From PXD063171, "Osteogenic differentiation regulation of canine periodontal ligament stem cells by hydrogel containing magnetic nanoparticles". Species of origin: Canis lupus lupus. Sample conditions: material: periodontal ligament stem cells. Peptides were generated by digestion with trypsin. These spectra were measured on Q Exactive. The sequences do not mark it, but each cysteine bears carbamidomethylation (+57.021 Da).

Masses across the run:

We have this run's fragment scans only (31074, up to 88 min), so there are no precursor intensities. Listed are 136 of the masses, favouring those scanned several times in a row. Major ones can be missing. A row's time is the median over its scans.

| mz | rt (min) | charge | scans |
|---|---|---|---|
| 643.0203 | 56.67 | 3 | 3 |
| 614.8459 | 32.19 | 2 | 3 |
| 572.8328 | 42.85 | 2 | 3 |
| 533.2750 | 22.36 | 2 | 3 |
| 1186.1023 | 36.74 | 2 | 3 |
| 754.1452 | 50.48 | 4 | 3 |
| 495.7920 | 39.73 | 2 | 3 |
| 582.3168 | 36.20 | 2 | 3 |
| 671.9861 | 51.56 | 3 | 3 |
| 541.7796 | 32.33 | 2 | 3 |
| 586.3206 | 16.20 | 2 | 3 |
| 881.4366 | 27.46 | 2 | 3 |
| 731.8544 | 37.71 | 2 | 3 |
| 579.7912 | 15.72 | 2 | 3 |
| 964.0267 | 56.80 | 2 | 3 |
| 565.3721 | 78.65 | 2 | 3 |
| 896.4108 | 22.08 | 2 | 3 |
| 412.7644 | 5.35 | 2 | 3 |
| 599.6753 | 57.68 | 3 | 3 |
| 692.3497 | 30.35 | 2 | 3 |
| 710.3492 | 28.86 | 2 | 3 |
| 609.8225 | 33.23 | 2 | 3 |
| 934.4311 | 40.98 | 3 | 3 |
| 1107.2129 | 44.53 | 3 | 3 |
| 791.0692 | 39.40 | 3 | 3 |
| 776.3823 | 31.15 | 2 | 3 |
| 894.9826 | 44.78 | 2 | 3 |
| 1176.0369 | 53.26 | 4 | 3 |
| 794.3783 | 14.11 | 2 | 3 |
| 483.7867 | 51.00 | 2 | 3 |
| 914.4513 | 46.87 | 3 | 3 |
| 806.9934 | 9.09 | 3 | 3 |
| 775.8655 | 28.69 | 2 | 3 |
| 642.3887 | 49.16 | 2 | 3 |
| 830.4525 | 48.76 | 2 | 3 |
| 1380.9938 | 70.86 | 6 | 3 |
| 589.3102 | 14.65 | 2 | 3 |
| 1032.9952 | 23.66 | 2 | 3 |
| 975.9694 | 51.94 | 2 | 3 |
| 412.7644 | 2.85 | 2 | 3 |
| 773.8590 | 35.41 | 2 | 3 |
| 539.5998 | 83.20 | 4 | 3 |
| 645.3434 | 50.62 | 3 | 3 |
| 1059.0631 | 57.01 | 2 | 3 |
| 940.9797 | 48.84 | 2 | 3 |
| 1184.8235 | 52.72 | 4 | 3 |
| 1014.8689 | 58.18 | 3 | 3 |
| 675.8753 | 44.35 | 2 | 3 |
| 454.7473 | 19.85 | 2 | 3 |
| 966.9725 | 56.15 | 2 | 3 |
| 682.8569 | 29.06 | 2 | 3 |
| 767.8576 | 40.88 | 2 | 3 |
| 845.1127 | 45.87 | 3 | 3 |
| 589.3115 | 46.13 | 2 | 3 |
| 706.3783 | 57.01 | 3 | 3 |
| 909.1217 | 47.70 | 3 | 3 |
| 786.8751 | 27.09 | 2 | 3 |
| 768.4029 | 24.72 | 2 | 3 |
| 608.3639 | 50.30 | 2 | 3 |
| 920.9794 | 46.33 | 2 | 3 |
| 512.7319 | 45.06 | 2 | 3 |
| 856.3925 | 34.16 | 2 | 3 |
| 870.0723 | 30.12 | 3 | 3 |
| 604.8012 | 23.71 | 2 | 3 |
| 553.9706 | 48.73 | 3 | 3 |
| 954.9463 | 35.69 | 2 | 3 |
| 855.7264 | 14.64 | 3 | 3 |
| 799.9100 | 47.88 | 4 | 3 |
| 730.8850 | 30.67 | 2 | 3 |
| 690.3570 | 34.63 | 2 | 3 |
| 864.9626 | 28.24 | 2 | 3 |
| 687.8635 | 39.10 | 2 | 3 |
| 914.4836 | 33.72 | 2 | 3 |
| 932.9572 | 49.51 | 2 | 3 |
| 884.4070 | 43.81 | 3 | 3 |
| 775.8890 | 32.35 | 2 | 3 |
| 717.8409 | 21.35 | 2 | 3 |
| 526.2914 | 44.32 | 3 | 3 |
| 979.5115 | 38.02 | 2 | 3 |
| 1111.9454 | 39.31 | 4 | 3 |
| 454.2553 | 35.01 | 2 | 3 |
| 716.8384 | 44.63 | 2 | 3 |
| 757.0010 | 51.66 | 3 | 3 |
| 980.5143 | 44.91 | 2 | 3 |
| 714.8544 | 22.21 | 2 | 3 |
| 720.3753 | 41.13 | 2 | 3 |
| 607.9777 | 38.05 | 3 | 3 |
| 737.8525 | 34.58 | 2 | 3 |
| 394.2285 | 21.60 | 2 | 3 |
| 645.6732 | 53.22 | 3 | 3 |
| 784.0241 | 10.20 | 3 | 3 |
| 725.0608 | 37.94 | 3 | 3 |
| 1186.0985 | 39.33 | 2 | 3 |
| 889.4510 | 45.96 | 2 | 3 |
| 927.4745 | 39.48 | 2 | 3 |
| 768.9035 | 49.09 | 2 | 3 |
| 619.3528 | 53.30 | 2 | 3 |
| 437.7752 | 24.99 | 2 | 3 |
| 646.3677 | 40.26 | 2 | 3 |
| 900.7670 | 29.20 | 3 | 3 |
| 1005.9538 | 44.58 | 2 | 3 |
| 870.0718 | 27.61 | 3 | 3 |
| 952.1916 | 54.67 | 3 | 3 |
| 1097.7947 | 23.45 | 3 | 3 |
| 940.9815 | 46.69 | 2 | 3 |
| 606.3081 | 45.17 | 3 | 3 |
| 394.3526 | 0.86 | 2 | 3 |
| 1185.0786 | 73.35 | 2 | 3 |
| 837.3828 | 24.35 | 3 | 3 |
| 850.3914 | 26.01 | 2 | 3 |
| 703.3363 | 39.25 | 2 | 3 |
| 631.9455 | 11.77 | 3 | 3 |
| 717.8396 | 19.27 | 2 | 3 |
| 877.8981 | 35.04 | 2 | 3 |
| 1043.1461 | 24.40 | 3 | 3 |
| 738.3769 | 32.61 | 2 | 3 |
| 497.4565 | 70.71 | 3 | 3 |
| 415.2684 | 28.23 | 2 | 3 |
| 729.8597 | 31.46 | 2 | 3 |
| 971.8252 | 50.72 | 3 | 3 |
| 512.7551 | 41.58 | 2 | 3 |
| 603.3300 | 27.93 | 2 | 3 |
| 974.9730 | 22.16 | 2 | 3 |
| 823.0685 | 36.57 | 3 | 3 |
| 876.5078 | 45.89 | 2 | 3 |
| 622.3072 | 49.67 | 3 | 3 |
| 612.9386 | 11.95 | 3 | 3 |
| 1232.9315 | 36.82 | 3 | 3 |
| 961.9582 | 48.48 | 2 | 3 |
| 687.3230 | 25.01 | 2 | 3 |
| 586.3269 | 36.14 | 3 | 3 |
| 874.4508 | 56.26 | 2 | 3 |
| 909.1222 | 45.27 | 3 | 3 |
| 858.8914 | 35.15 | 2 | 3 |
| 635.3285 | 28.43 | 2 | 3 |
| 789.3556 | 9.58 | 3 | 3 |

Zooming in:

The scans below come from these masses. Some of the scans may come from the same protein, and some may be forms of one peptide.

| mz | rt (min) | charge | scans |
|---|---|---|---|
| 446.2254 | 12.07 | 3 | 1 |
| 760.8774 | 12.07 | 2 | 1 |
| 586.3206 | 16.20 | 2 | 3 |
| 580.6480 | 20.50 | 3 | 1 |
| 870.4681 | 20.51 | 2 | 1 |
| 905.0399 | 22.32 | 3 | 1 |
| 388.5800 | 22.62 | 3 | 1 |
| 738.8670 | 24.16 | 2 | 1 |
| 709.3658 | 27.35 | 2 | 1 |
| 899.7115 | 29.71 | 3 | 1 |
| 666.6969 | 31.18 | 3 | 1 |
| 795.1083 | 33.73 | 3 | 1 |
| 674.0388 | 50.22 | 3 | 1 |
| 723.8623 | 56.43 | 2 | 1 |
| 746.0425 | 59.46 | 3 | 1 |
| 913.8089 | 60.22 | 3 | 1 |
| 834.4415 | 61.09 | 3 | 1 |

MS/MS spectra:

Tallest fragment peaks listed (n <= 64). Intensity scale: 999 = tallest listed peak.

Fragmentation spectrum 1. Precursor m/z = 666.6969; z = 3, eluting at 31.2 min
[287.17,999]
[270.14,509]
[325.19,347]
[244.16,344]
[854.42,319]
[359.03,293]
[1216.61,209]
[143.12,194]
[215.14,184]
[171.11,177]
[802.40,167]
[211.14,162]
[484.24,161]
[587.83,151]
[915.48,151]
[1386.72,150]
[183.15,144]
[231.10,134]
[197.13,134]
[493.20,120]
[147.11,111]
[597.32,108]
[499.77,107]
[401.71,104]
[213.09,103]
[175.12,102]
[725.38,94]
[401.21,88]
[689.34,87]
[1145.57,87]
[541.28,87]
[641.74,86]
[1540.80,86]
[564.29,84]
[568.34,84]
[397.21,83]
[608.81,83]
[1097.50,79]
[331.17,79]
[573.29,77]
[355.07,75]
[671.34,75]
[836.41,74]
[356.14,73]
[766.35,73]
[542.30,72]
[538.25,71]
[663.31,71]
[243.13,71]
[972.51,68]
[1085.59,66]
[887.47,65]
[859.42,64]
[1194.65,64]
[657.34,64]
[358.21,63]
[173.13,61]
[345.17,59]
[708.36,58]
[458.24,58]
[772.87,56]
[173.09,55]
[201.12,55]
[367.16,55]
Sequences that fit: no reliable match
Some peaks fit a peptide that may have been co-isolated: ELTTEIDNNIEQISSYK (3+, m/z 666.33): y1 147.11, b2 243.13, y3 397.21, y4 484.24, y5 597.32, y6 725.38, y7 854.42

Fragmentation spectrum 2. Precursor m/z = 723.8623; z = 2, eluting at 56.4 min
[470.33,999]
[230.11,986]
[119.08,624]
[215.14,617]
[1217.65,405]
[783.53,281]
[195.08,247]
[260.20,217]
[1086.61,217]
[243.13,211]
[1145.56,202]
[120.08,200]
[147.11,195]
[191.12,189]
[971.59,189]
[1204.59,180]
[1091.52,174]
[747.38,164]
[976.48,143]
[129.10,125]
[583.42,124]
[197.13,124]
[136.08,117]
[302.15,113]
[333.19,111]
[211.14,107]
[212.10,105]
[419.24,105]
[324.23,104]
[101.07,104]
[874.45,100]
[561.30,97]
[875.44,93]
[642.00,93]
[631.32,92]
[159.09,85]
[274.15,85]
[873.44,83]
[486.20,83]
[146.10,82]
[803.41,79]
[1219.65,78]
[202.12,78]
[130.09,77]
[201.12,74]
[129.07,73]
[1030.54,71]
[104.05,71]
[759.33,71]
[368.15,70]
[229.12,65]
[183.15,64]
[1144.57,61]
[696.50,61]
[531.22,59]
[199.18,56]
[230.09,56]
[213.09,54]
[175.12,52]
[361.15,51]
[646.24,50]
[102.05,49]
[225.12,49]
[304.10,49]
Sequences that fit:
1. EILDTQWDLWK	90%
Matched peaks: a2 215.14, b2 243.13, y1 147.11, y9 1204.59, y8 1091.52, y5 747.38, y7 976.48, y1-H2O 129.10, y2 333.19, imm(Q) 101.07, y4 561.30, y6 875.44, imm(W) 159.09, y1-NH3 130.09, internal DTQW 531.22, a1 102.05, b2-H2O 225.12

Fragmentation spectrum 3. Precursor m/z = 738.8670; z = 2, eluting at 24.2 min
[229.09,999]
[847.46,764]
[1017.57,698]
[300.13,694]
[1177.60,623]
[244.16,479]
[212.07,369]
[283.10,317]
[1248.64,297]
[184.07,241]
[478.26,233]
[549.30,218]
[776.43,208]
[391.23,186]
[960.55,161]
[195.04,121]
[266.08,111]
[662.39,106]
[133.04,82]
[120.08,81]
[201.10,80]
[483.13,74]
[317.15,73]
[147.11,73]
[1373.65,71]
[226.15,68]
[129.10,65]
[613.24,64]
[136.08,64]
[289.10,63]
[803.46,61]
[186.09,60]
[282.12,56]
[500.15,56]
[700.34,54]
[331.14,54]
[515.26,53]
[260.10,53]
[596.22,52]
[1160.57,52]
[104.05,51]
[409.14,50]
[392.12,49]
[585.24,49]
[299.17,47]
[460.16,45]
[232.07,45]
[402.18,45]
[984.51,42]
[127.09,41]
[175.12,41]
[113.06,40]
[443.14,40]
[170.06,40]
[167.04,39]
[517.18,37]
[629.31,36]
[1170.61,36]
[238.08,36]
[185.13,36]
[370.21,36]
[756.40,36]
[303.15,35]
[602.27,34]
Sequences that fit:
1. NNACGIANLASFPK	99%
Matched peaks: b2 229.09, y8 847.46, y10 1017.57, b3 300.13, y11 1177.60, y2 244.16, b2-NH3 212.07, b3-NH3 283.10, y12 1248.64, y4 478.26, y5 549.30, y7 776.43, y3 391.23, y9 960.55, y6 662.39, imm(C(cam)) 133.04, imm(F) 120.08, a2 201.10, y1 147.11, y2-H2O 226.15, y1-H2O 129.10, b6-NH3 613.24, internal ACG 289.10, internal NA 186.09, b3-H2O 282.12, b5-NH3 500.15, internal CGI 331.14, y11-NH3 1160.57, internal IAN 299.17, b4 460.16, internal AC 232.07, internal ACGI 402.18, b4-NH3 443.14, b5 517.18, internal IA 185.13, internal ANLA 370.21

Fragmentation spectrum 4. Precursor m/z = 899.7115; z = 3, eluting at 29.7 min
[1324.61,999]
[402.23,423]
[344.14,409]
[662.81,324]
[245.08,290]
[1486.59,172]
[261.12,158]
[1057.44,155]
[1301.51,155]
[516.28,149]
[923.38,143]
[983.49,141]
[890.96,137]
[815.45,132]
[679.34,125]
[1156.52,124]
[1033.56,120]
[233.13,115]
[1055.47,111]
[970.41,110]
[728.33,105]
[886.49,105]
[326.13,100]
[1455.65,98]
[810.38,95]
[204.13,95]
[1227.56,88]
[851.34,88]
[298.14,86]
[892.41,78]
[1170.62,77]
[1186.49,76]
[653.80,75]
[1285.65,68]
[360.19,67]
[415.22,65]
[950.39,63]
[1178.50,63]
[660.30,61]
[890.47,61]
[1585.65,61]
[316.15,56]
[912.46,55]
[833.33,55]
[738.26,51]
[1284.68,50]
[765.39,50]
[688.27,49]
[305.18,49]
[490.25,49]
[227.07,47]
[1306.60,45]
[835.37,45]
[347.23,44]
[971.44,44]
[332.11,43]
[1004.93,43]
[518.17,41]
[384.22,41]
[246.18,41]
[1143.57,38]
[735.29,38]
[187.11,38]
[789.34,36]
Sequences that fit:
1. GIDSEDAYPYVGQDESCMYNPTGK as its M+1 isotope	99%
Matched peaks: y4 402.23, y13 1486.59, y9 1057.44, y11 1301.51, y5 516.28, y16^2 923.38, y6 679.34, y8 970.41, y7 810.38, y2 204.13, b8 851.34, internal IDS-H2O 298.14, y10 1186.49, internal PYV 360.19, internal PYVGQD 660.30, y14 1585.65, internal IDS 316.15, b8-H2O 833.33, b7 688.27, y3 305.18, internal DSE 332.11, y17^2 1004.93, y4-H2O 384.22, y13-NH3^2 735.29, y2-NH3 187.11

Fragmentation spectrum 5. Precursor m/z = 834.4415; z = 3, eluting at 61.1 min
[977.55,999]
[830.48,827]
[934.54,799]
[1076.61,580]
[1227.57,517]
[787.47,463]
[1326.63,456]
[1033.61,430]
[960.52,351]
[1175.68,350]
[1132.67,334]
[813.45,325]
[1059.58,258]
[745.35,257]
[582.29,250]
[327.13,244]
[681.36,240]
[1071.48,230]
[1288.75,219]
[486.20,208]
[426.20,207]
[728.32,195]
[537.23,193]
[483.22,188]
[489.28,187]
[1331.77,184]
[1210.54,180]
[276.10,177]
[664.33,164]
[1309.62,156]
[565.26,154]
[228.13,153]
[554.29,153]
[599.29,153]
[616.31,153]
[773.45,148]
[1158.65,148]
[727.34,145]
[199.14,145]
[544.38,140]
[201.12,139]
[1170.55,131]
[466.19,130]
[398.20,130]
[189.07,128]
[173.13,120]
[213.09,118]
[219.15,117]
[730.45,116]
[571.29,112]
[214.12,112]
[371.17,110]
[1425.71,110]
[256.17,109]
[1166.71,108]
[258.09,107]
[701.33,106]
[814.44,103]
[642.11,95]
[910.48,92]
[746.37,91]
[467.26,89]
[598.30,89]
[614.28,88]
Sequences that fit:
1. GMSLNLEPDNVGVVVFGNDK(carb)LIK	90%
Matched peaks: y8 977.55, y7 830.48, y9 1076.61, b12 1227.57, b13 1326.63, y8-NH3 960.52, y10 1175.68, y7-NH3 813.45, y9-NH3 1059.58, b7 745.35, internal PDNVGV 582.29, internal PDN 327.13, b10 1071.48, b5-NH3 486.20, internal PDNV 426.20, b7-NH3 728.32, internal PDNVG 483.22, y8^2 489.28, y12 1331.77, b12-NH3 1210.54, b3 276.10, b13-NH3 1309.62, internal LN 228.13, b6-NH3 599.29, b6 616.31, y6 773.45, y10-NH3 1158.65, b7-H2O 727.34, internal VV 199.14, y4 544.38, internal SL 201.12, b11 1170.55, b2 189.07, internal SL-CO 173.13, internal PD 213.09, internal NV 214.12, b4-H2O 371.17, b14 1425.71, internal VGV 256.17, b3-H2O 258.09, b6-H2O 598.30

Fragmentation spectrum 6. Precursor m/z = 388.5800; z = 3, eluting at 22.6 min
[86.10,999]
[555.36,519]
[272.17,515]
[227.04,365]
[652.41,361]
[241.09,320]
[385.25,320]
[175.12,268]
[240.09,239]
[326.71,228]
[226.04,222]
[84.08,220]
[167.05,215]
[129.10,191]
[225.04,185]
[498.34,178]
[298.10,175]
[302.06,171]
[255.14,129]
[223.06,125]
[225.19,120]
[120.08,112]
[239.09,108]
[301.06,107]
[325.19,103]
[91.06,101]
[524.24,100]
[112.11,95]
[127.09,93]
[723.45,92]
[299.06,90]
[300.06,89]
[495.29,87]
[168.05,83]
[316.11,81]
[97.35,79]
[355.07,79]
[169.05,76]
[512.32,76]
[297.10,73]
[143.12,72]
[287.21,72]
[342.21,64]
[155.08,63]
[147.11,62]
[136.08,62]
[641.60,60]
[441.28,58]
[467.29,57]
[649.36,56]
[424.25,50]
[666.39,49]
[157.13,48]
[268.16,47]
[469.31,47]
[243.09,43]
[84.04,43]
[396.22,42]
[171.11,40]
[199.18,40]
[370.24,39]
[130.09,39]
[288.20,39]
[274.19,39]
Sequences that fit:
1. (carb)-VGLKAPGIIPR	45%
2. VGLK(carb)APGIIPR	45%
Matched peaks, assuming the first: imm(L/I) 86.10, y5 555.36, y2 272.17, y6 652.41, y3 385.25, y1 175.12, y6^2 326.71, imm(K-NH3) 84.08, y4 498.34, y2-NH3 255.14, b7-NH3^2 325.19, internal PG-CO 127.09, y7 723.45, b5-NH3 495.29, b5 512.32, internal GL-CO 143.12, internal PG 155.08, b4 441.28, b7-NH3 649.36, b4-NH3 424.25, b7 666.39, internal PGI 268.16, internal GL 171.11, internal GLKA 370.24

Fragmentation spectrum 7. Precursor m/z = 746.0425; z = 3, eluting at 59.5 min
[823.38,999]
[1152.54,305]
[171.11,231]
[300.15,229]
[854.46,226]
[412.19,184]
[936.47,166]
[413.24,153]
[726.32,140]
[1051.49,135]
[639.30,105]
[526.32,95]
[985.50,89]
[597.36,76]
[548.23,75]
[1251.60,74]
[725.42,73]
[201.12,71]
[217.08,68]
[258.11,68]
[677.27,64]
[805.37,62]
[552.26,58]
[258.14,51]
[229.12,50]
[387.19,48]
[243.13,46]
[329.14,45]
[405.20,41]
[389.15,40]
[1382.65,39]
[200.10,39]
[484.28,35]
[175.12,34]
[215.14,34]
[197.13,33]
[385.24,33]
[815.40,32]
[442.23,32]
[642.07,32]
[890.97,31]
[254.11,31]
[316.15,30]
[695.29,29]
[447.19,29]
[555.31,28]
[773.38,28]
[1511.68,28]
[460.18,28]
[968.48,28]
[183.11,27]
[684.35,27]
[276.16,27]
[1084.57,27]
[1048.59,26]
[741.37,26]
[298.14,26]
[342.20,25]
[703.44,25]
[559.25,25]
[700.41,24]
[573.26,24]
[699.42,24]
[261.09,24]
Sequences that fit:
1. AVEILAQEMVTDLPSSFEEK	99%
Matched peaks: y7 823.38, y10 1152.54, b2 171.11, b3 300.15, b8 854.46, y7^2 412.19, y8 936.47, b4 413.24, y6 726.32, y9 1051.49, y5 639.30, b5 526.32, b9 985.50, b6 597.36, internal PSSFE 548.23, y11 1251.60, b7 725.42, internal VT 201.12, internal TD 217.08, internal QE 258.11, internal PSSFEE 677.27, y7-H2O 805.37, y4 552.26, y2-H2O 258.14, internal VE 229.12, y3-H2O 387.19, internal EI 243.13, internal AQE 329.14, y3 405.20, internal QEM 389.15, y12 1382.65, internal AQ 200.10, internal EI-CO 215.14, a4 385.24, internal LAQE 442.23, internal VTD 316.15, internal MVTD 447.19, y13 1511.68, b9-NH3 968.48, internal VT-H2O 183.11, y2 276.16, b10 1084.57, internal VTD-H2O 298.14, internal VEI 342.20, internal EM 261.09

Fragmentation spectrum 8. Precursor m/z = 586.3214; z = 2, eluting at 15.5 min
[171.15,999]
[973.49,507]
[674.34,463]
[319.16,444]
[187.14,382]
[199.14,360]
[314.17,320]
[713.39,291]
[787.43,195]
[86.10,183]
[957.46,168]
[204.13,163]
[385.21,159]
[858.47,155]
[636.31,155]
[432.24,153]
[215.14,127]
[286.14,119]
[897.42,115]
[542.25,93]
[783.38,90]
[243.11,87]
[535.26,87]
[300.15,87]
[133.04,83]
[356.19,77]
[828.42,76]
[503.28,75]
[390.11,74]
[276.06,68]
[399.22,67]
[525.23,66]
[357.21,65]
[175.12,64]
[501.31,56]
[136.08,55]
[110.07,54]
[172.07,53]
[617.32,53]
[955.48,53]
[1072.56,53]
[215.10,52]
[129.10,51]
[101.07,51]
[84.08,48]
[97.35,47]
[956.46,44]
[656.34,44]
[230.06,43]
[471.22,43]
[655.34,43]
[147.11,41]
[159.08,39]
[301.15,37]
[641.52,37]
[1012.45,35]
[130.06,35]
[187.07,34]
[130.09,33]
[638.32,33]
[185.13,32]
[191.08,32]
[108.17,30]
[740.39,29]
Sequences that fit:
1. VVDALGNAIDGK	99%
Matched peaks: a2 171.15, y10 973.49, y7 674.34, y3 319.16, b2 199.14, b3 314.17, y8 787.43, imm(L/I) 86.10, y2 204.13, b4 385.21, y9 858.47, y4 432.24, internal VDA 286.14, internal GNA 243.11, internal DAL 300.15, internal ALGN 356.19, y5 503.28, internal VDAL 399.22, a4 357.21, internal GN 172.07, y6 617.32, y10-H2O 955.48, y11 1072.56, internal VD 215.10, y1-H2O 129.10, imm(K-NH3) 84.08, y10-NH3 956.46, y7-H2O 656.34, y1 147.11, internal DA-CO 159.08, y3-H2O 301.15, internal DA 187.07, y1-NH3 130.09, internal AL 185.13, b8 740.39

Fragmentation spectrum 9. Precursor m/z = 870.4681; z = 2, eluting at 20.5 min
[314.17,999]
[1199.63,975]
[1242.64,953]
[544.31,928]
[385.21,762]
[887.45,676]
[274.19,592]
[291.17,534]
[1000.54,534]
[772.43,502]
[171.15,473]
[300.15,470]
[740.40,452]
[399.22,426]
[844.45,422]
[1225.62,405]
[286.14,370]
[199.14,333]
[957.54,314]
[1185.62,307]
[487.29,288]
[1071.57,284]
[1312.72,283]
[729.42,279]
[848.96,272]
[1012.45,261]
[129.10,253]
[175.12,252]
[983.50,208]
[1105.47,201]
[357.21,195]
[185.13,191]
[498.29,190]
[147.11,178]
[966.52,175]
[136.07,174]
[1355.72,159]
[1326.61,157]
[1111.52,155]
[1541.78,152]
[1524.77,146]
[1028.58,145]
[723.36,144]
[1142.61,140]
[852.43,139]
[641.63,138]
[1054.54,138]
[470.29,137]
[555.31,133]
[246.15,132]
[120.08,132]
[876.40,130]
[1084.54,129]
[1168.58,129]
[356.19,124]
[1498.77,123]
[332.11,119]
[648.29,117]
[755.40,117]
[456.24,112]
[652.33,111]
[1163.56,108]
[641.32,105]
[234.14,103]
Compared with scan 8, the neutral mass is about 568.29 Da heavier. Recurring here: that scan's b2, b3, b4, b8 and y1. Shifted by that mass: that scan's y2 to 772.43 (y8 here), y3 to 887.45 (y9 here), y4 to 1000.54 (y10 here), y5 to 1071.57 (y11 here), y6 to 1185.62 (y12 here).
Sequences that fit:
1. VVDALGNAIDGK(carb)GPVGSK	90%
Matched peaks: b3 314.17, y13 1242.64, y6 544.31, b4 385.21, y9 887.45, y3 291.17, y10 1000.54, y8 772.43, a2 171.15, internal DAL 300.15, b8 740.40, internal VDAL 399.22, y13-NH3 1225.62, internal VDA 286.14, b2 199.14, y12 1185.62, y5 487.29, y11 1071.57, y1-H2O 129.10, y10-NH3 983.50, a4 357.21, internal AL 185.13, b5 498.29, y1 147.11, y14 1355.72, y16 1541.78, y16-NH3 1524.77, b8-NH3 723.36, y11-NH3 1054.54, a5 470.29, b6 555.31, y12-NH3 1168.58, internal ALGN 356.19, y8-NH3 755.40, b7-NH3 652.33, y2 234.14

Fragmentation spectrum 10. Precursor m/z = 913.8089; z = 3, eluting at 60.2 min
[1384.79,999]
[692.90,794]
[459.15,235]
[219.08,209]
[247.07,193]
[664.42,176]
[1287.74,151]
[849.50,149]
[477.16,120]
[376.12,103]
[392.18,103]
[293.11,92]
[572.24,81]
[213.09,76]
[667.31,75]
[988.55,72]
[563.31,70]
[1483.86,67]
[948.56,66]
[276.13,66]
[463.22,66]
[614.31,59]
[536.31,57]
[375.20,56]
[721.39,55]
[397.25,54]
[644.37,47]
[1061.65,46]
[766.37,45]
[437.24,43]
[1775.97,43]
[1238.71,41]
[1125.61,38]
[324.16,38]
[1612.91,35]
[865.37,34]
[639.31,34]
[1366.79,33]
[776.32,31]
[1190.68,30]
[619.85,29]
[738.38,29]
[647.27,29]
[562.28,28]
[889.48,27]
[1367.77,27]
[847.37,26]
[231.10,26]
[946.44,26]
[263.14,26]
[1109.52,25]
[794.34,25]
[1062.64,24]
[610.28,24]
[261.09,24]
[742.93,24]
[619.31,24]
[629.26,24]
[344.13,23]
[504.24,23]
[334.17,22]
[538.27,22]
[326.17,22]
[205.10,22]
Sequences that fit:
1. DMETIGFAVYEVPPELVGQPAVHLK	99%
Matched peaks: y13 1384.79, y13^2 692.90, b4-H2O 459.15, a2 219.08, b2 247.07, y6 664.42, y12 1287.74, y8 849.50, b4 477.16, b3 376.12, internal VYE 392.18, internal YE 293.11, b5-H2O 572.24, internal ET-H2O 213.09, y14 1483.86, y9 948.56, internal GFA 276.13, internal AVYE 463.22, internal PPELV 536.31, internal GFAV 375.20, y3 397.25, y12^2 644.37, y10 1061.65, internal PPEL 437.24, y16 1775.97, internal PPE 324.16, y15 1612.91, b8 865.37, y13-H2O 1366.79, b7-H2O 776.32, y11 1190.68, b6 647.27, y13-NH3 1367.77, b8-H2O 847.37, internal ET 231.10, b9-H2O 946.44, internal VY 263.14, b7 794.34, internal ME 261.09, b6-H2O 629.26, internal AVY 334.17, internal EVP 326.17, internal GF 205.10

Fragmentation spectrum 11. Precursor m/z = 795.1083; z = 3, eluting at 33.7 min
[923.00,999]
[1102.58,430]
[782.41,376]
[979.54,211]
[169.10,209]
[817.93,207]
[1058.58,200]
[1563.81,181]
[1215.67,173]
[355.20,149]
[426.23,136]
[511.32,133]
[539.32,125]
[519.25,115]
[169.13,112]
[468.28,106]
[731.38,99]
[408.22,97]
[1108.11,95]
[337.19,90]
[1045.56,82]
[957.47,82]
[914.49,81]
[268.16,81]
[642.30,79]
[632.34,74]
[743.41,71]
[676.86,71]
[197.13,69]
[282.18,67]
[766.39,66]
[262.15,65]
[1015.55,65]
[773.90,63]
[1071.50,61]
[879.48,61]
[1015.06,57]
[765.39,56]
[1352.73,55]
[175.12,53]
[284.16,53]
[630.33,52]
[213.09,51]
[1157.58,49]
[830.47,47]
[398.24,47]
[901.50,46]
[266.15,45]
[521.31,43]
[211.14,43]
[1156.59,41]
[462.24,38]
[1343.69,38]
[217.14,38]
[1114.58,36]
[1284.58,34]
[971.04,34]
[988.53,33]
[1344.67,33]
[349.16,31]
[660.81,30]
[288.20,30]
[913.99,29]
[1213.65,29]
Sequences that fit:
1. APVSALPLAPNHLGGSAVVLGAESR	99%
Matched peaks: y19^2 923.00, y12 1102.58, y16^2 782.41, y20^2 979.54, b2 169.10, y17^2 817.93, y22^2 1058.58, y16 1563.81, y13 1215.67, b4 355.20, b5 426.23, a6 511.32, b6 539.32, y5 519.25, internal PV-CO 169.13, internal PVSAL 468.28, b5-H2O 408.22, y23^2 1108.11, b4-H2O 337.19, y11 1045.56, y19-NH3^2 914.49, b3 268.16, y6 632.34, y14^2 676.86, internal PV 197.13, internal ALP 282.18, y2 262.15, y16-NH3^2 773.90, y21^2 1015.06, y14 1352.73, y1 175.12, internal PVS 284.16, internal PLAPNH 630.33, y8 830.47, a5 398.24, y9 901.50, internal PVS-H2O 266.15, b6-H2O 521.31, internal LP 211.14, y20-NH3^2 971.04, y10 988.53, internal PNH 349.16

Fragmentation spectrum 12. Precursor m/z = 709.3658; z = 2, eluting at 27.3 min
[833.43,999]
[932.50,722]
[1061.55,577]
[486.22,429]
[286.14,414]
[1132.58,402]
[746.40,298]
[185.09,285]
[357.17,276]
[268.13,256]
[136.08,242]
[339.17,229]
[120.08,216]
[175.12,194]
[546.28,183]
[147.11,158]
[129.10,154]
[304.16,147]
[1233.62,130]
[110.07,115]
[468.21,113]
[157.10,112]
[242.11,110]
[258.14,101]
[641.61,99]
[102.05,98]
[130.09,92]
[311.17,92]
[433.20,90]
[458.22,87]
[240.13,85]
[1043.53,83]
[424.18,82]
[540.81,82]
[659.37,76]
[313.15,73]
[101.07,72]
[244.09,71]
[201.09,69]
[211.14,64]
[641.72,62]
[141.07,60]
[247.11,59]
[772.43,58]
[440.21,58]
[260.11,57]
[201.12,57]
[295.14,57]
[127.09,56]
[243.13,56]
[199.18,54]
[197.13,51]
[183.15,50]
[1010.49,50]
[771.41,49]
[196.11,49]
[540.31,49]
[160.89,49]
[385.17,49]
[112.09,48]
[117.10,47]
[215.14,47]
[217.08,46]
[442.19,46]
Sequences that fit:
1. (+26)-TGTAEVSSILEER	85%
Matched peaks: y7 833.43, y8 932.50, y9 1061.55, b5 486.22, b3 286.14, y10 1132.58, y6 746.40, b2 185.09, b4 357.17, b3-H2O 268.13, b4-H2O 339.17, y1 175.12, y4 546.28, y2 304.16, y11 1233.62, b5-H2O 468.21, a2 157.10, a3 258.14, imm(E) 102.05, y3 433.20, a5 458.22, y9-H2O 1043.53, y5 659.37, internal AE 201.09, internal SI 201.12, internal LE 243.13, imm(R-NH3) 112.09, internal LE-CO 215.14

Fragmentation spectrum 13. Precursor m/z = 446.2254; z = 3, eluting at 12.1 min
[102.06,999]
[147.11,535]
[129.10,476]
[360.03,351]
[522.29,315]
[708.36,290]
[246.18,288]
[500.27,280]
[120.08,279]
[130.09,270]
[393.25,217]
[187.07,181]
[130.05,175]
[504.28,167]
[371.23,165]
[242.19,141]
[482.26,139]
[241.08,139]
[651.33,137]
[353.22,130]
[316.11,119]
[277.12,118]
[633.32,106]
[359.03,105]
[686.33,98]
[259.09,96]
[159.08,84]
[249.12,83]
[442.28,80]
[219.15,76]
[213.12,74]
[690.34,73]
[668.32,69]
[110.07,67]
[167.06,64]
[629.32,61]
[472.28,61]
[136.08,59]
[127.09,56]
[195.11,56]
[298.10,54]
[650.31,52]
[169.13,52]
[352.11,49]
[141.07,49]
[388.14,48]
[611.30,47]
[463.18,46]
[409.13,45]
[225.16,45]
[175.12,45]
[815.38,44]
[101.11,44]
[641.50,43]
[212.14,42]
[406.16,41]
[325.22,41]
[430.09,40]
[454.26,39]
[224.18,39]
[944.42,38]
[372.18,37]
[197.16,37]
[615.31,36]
Sequences that fit:
1. KLEEEGEEFVK	99%
Matched peaks: imm(E) 102.06, y1 147.11, y1-H2O 129.10, y4 522.29, y6 708.36, y2 246.18, b4 500.27, imm(F) 120.08, y1-NH3 130.09, y3 393.25, internal EG 187.07, y4-H2O 504.28, b3 371.23, b2 242.19, b4-H2O 482.26, internal EE-H2O 241.08, y5 651.33, b3-H2O 353.22, internal EEG 316.11, internal EF 277.12, y5-H2O 633.32, b6 686.33, internal EE 259.09, internal EG-CO 159.08, internal EF-CO 249.12, y6-H2O 690.34, b6-H2O 668.32, b5 629.32, a4 472.28, internal EEG-H2O 298.10, b5-H2O 611.30, internal GEEF 463.18, b2-NH3 225.16, b7 815.38, a1 101.11, internal EEF 406.16, b2-H2O 224.18, b8 944.42, internal LEE 372.18

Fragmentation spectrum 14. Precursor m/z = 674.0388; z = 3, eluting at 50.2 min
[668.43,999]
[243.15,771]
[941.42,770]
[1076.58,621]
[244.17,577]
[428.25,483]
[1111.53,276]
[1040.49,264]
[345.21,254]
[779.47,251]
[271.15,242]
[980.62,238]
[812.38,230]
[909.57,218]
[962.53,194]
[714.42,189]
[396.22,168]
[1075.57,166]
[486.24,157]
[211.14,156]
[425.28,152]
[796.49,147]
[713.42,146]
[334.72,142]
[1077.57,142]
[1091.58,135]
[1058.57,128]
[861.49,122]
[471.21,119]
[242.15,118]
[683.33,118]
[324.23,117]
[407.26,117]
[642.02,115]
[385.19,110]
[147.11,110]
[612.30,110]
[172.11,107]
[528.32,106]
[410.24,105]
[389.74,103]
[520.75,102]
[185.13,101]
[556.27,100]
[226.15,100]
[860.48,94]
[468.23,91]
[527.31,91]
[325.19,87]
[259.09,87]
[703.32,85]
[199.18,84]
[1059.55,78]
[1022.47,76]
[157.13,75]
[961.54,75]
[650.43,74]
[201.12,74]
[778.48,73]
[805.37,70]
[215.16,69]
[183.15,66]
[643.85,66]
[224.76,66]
Sequences that fit:
1. APAGVSEAEEVALQPLLTPK	99%
Matched peaks: y6 668.43, b10 941.42, y2 244.17, b12 1111.53, b11 1040.49, y3 345.21, y7-NH3 779.47, y9 980.62, b9 812.38, y8 909.57, b5 396.22, internal PL 211.14, internal PLLT 425.28, y7 796.49, y6^2 334.72, internal LQ 242.15, b8 683.33, internal PLL 324.23, y1 147.11, b7 612.30, internal ALQP 410.24, y7-H2O^2 389.74, internal AL 185.13, y2-H2O 226.15, internal PAGV 325.19, internal EE 259.09, b11-H2O 1022.47, internal AL-CO 157.13, y6-H2O 650.43, y7-H2O 778.48, internal PL-CO 183.15

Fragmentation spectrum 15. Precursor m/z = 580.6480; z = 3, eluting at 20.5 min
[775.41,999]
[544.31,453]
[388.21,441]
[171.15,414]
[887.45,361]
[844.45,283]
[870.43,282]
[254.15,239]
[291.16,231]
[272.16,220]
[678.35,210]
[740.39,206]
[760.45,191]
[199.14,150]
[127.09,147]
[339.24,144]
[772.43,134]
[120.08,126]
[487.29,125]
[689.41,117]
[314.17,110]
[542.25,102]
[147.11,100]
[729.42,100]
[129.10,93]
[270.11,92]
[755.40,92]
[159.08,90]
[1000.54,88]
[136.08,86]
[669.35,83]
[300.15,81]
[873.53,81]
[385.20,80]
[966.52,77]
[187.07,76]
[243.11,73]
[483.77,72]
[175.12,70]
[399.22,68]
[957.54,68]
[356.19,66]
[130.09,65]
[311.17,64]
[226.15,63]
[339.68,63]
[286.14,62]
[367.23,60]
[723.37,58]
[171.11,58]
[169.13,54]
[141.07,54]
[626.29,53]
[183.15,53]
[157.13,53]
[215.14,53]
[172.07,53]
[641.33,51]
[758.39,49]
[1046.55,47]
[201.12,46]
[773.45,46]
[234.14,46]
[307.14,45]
Same neutral mass as scan 9, in a different charge state and at about the same time. Shared peaks include scan 9's y1, y2, y3, y5, y6, y8, y9 and y10.
Sequences that fit:
1. VVDALGNAIDGK(carb)GPVGSK	90%
Matched peaks: y6 544.31, a2 171.15, y9 887.45, y9-NH3 870.43, internal GPV 254.15, y3 291.16, b8 740.39, b2 199.14, y8 772.43, y5 487.29, b3 314.17, y1 147.11, y1-H2O 129.10, y8-NH3 755.40, y10 1000.54, b7 669.35, internal DAL 300.15, b4 385.20, internal GNA 243.11, internal VDAL 399.22, internal ALGN 356.19, y1-NH3 130.09, internal GPVG 311.17, internal VDA 286.14, b8-NH3 723.37, y2 234.14

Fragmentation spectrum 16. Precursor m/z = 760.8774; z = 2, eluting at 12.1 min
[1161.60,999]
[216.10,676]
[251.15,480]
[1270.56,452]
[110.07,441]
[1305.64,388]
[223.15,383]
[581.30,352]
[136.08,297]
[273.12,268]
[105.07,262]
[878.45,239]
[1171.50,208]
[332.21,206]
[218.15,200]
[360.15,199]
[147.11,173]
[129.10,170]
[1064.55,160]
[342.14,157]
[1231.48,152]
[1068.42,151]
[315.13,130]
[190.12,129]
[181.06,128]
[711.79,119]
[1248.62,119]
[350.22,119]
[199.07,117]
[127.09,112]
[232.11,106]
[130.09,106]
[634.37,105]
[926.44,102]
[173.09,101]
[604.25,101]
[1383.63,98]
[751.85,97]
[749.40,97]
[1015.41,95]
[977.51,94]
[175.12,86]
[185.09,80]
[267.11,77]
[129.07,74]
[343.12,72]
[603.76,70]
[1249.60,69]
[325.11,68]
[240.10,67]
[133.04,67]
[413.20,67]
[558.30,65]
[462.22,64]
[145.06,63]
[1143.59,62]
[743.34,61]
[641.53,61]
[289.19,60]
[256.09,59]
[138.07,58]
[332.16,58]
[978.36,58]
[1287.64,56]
Sequences that fit:
1. SQGSPSVEDTTTIAK	99%
Matched peaks: y11 1161.60, b2 216.10, y13 1305.64, y11^2 581.30, b3 273.12, y8 878.45, y2 218.15, b4 360.15, y1 147.11, y1-H2O 129.10, y10 1064.55, b4-H2O 342.14, y12 1248.62, b2-NH3 199.07, y1-NH3 130.09, y6 634.37, y7 749.40, y9 977.51, internal SP 185.09, b4-NH3 343.12, internal PSVE 413.20, internal GS 145.06, y11-H2O 1143.59, b3-NH3 256.09, a4 332.16, y13-H2O 1287.64

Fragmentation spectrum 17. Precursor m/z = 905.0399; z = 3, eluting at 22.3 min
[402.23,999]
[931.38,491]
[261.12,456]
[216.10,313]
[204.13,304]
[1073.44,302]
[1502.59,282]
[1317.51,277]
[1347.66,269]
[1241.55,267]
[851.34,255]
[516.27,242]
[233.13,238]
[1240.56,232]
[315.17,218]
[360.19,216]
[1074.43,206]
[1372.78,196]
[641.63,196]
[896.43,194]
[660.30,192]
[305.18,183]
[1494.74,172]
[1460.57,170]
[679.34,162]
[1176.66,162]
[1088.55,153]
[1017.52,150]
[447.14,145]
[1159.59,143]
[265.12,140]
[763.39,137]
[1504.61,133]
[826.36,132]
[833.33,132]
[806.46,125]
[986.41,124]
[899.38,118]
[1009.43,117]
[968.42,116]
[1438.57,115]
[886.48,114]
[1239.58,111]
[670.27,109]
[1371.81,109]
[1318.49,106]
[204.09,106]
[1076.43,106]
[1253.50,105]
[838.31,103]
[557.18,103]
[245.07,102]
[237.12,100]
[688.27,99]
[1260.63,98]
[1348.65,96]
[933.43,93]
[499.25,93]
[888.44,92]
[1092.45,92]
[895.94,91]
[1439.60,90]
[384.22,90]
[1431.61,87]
Sequences that fit:
1. GIDSEDAYPYVGQDESCM(ox)YNPTGK as its M+1 isotope	90%
Matched peaks: y4 402.23, y16^2 931.38, y2 204.13, y9 1073.44, y13 1502.59, y11 1317.51, b8 851.34, y5 516.27, internal PYV 360.19, internal PYVGQD 660.30, y3 305.18, y6 679.34, internal DSED 447.14, b8-H2O 833.33, y8 986.41, y16-CH4SO^2 899.38, y9-CH4SO 1009.43, b7-H2O 670.27, y11-CH4SO 1253.50, b7 688.27, y5-NH3 499.25, y4-H2O 384.22

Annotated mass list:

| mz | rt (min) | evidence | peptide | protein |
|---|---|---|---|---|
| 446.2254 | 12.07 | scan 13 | KLEEEGEEFVK | Sterol carrier protein 2 (A0A8C0MI77) |
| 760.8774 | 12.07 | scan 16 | SQGSPSVEDTTTIAK | Nucleoside-diphosphate kinase (A0A8C0MIF1) |
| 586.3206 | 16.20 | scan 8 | VVDALGNAIDGK | ATP5F1A |
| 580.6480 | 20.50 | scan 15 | VVDALGNAIDGK(carb)GPVGSK | ATP5F1A |
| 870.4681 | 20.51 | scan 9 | VVDALGNAIDGK(carb)GPVGSK | ATP5F1A |
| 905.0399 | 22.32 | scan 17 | GIDSEDAYPYVGQDESCM(ox)YNPTGK as its M+1 isotope | CTSK |
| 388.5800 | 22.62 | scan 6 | (carb)-VGLKAPGIIPR (site uncertain) | ATP5F1A |
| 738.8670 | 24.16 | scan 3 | NNACGIANLASFPK | CTSK |
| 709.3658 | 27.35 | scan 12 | (+26)-TGTAEVSSILEER | ATP5F1A |
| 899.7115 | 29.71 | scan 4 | GIDSEDAYPYVGQDESCMYNPTGK as its M+1 isotope | CTSK |
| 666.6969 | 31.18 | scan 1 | unassigned | - |
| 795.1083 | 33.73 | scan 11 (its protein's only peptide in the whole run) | APVSALPLAPNHLGGSAVVLGAESR | STX5 (rests on one peptide) |
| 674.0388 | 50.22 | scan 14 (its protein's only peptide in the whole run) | APAGVSEAEEVALQPLLTPK | ZDHHC5 (rests on one peptide) |
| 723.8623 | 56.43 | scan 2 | EILDTQWDLWK | CTSK |
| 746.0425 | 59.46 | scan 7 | AVEILAQEMVTDLPSSFEEK | Sterol carrier protein 2 (A0A8C0MI77) |
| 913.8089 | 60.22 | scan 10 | DMETIGFAVYEVPPELVGQPAVHLK | CAPN1 |
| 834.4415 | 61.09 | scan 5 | GMSLNLEPDNVGVVVFGNDK(carb)LIK | ATP5F1A |

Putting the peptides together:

- Scans 2, 3, 4 and 17: 3 peptides of Cathepsin K (CTSK, Q3ZKN1). These scans cover residues 21-31, 195-218 and 316-329 of its 330 residues.
- Scans 5, 6, 8, 9, 12 and 15: 5 peptides of ATP synthase subunit alpha (ATP5F1A, A0A1B1X469). These scans cover residues 46-58, 104-126, 150-167 and 172-182 of its 553 residues.
- Scans 7 and 13: 2 peptides of Sterol carrier protein 2 (A0A8C0MI77). These scans cover residues 323-342 and 512-522 of its 616 residues.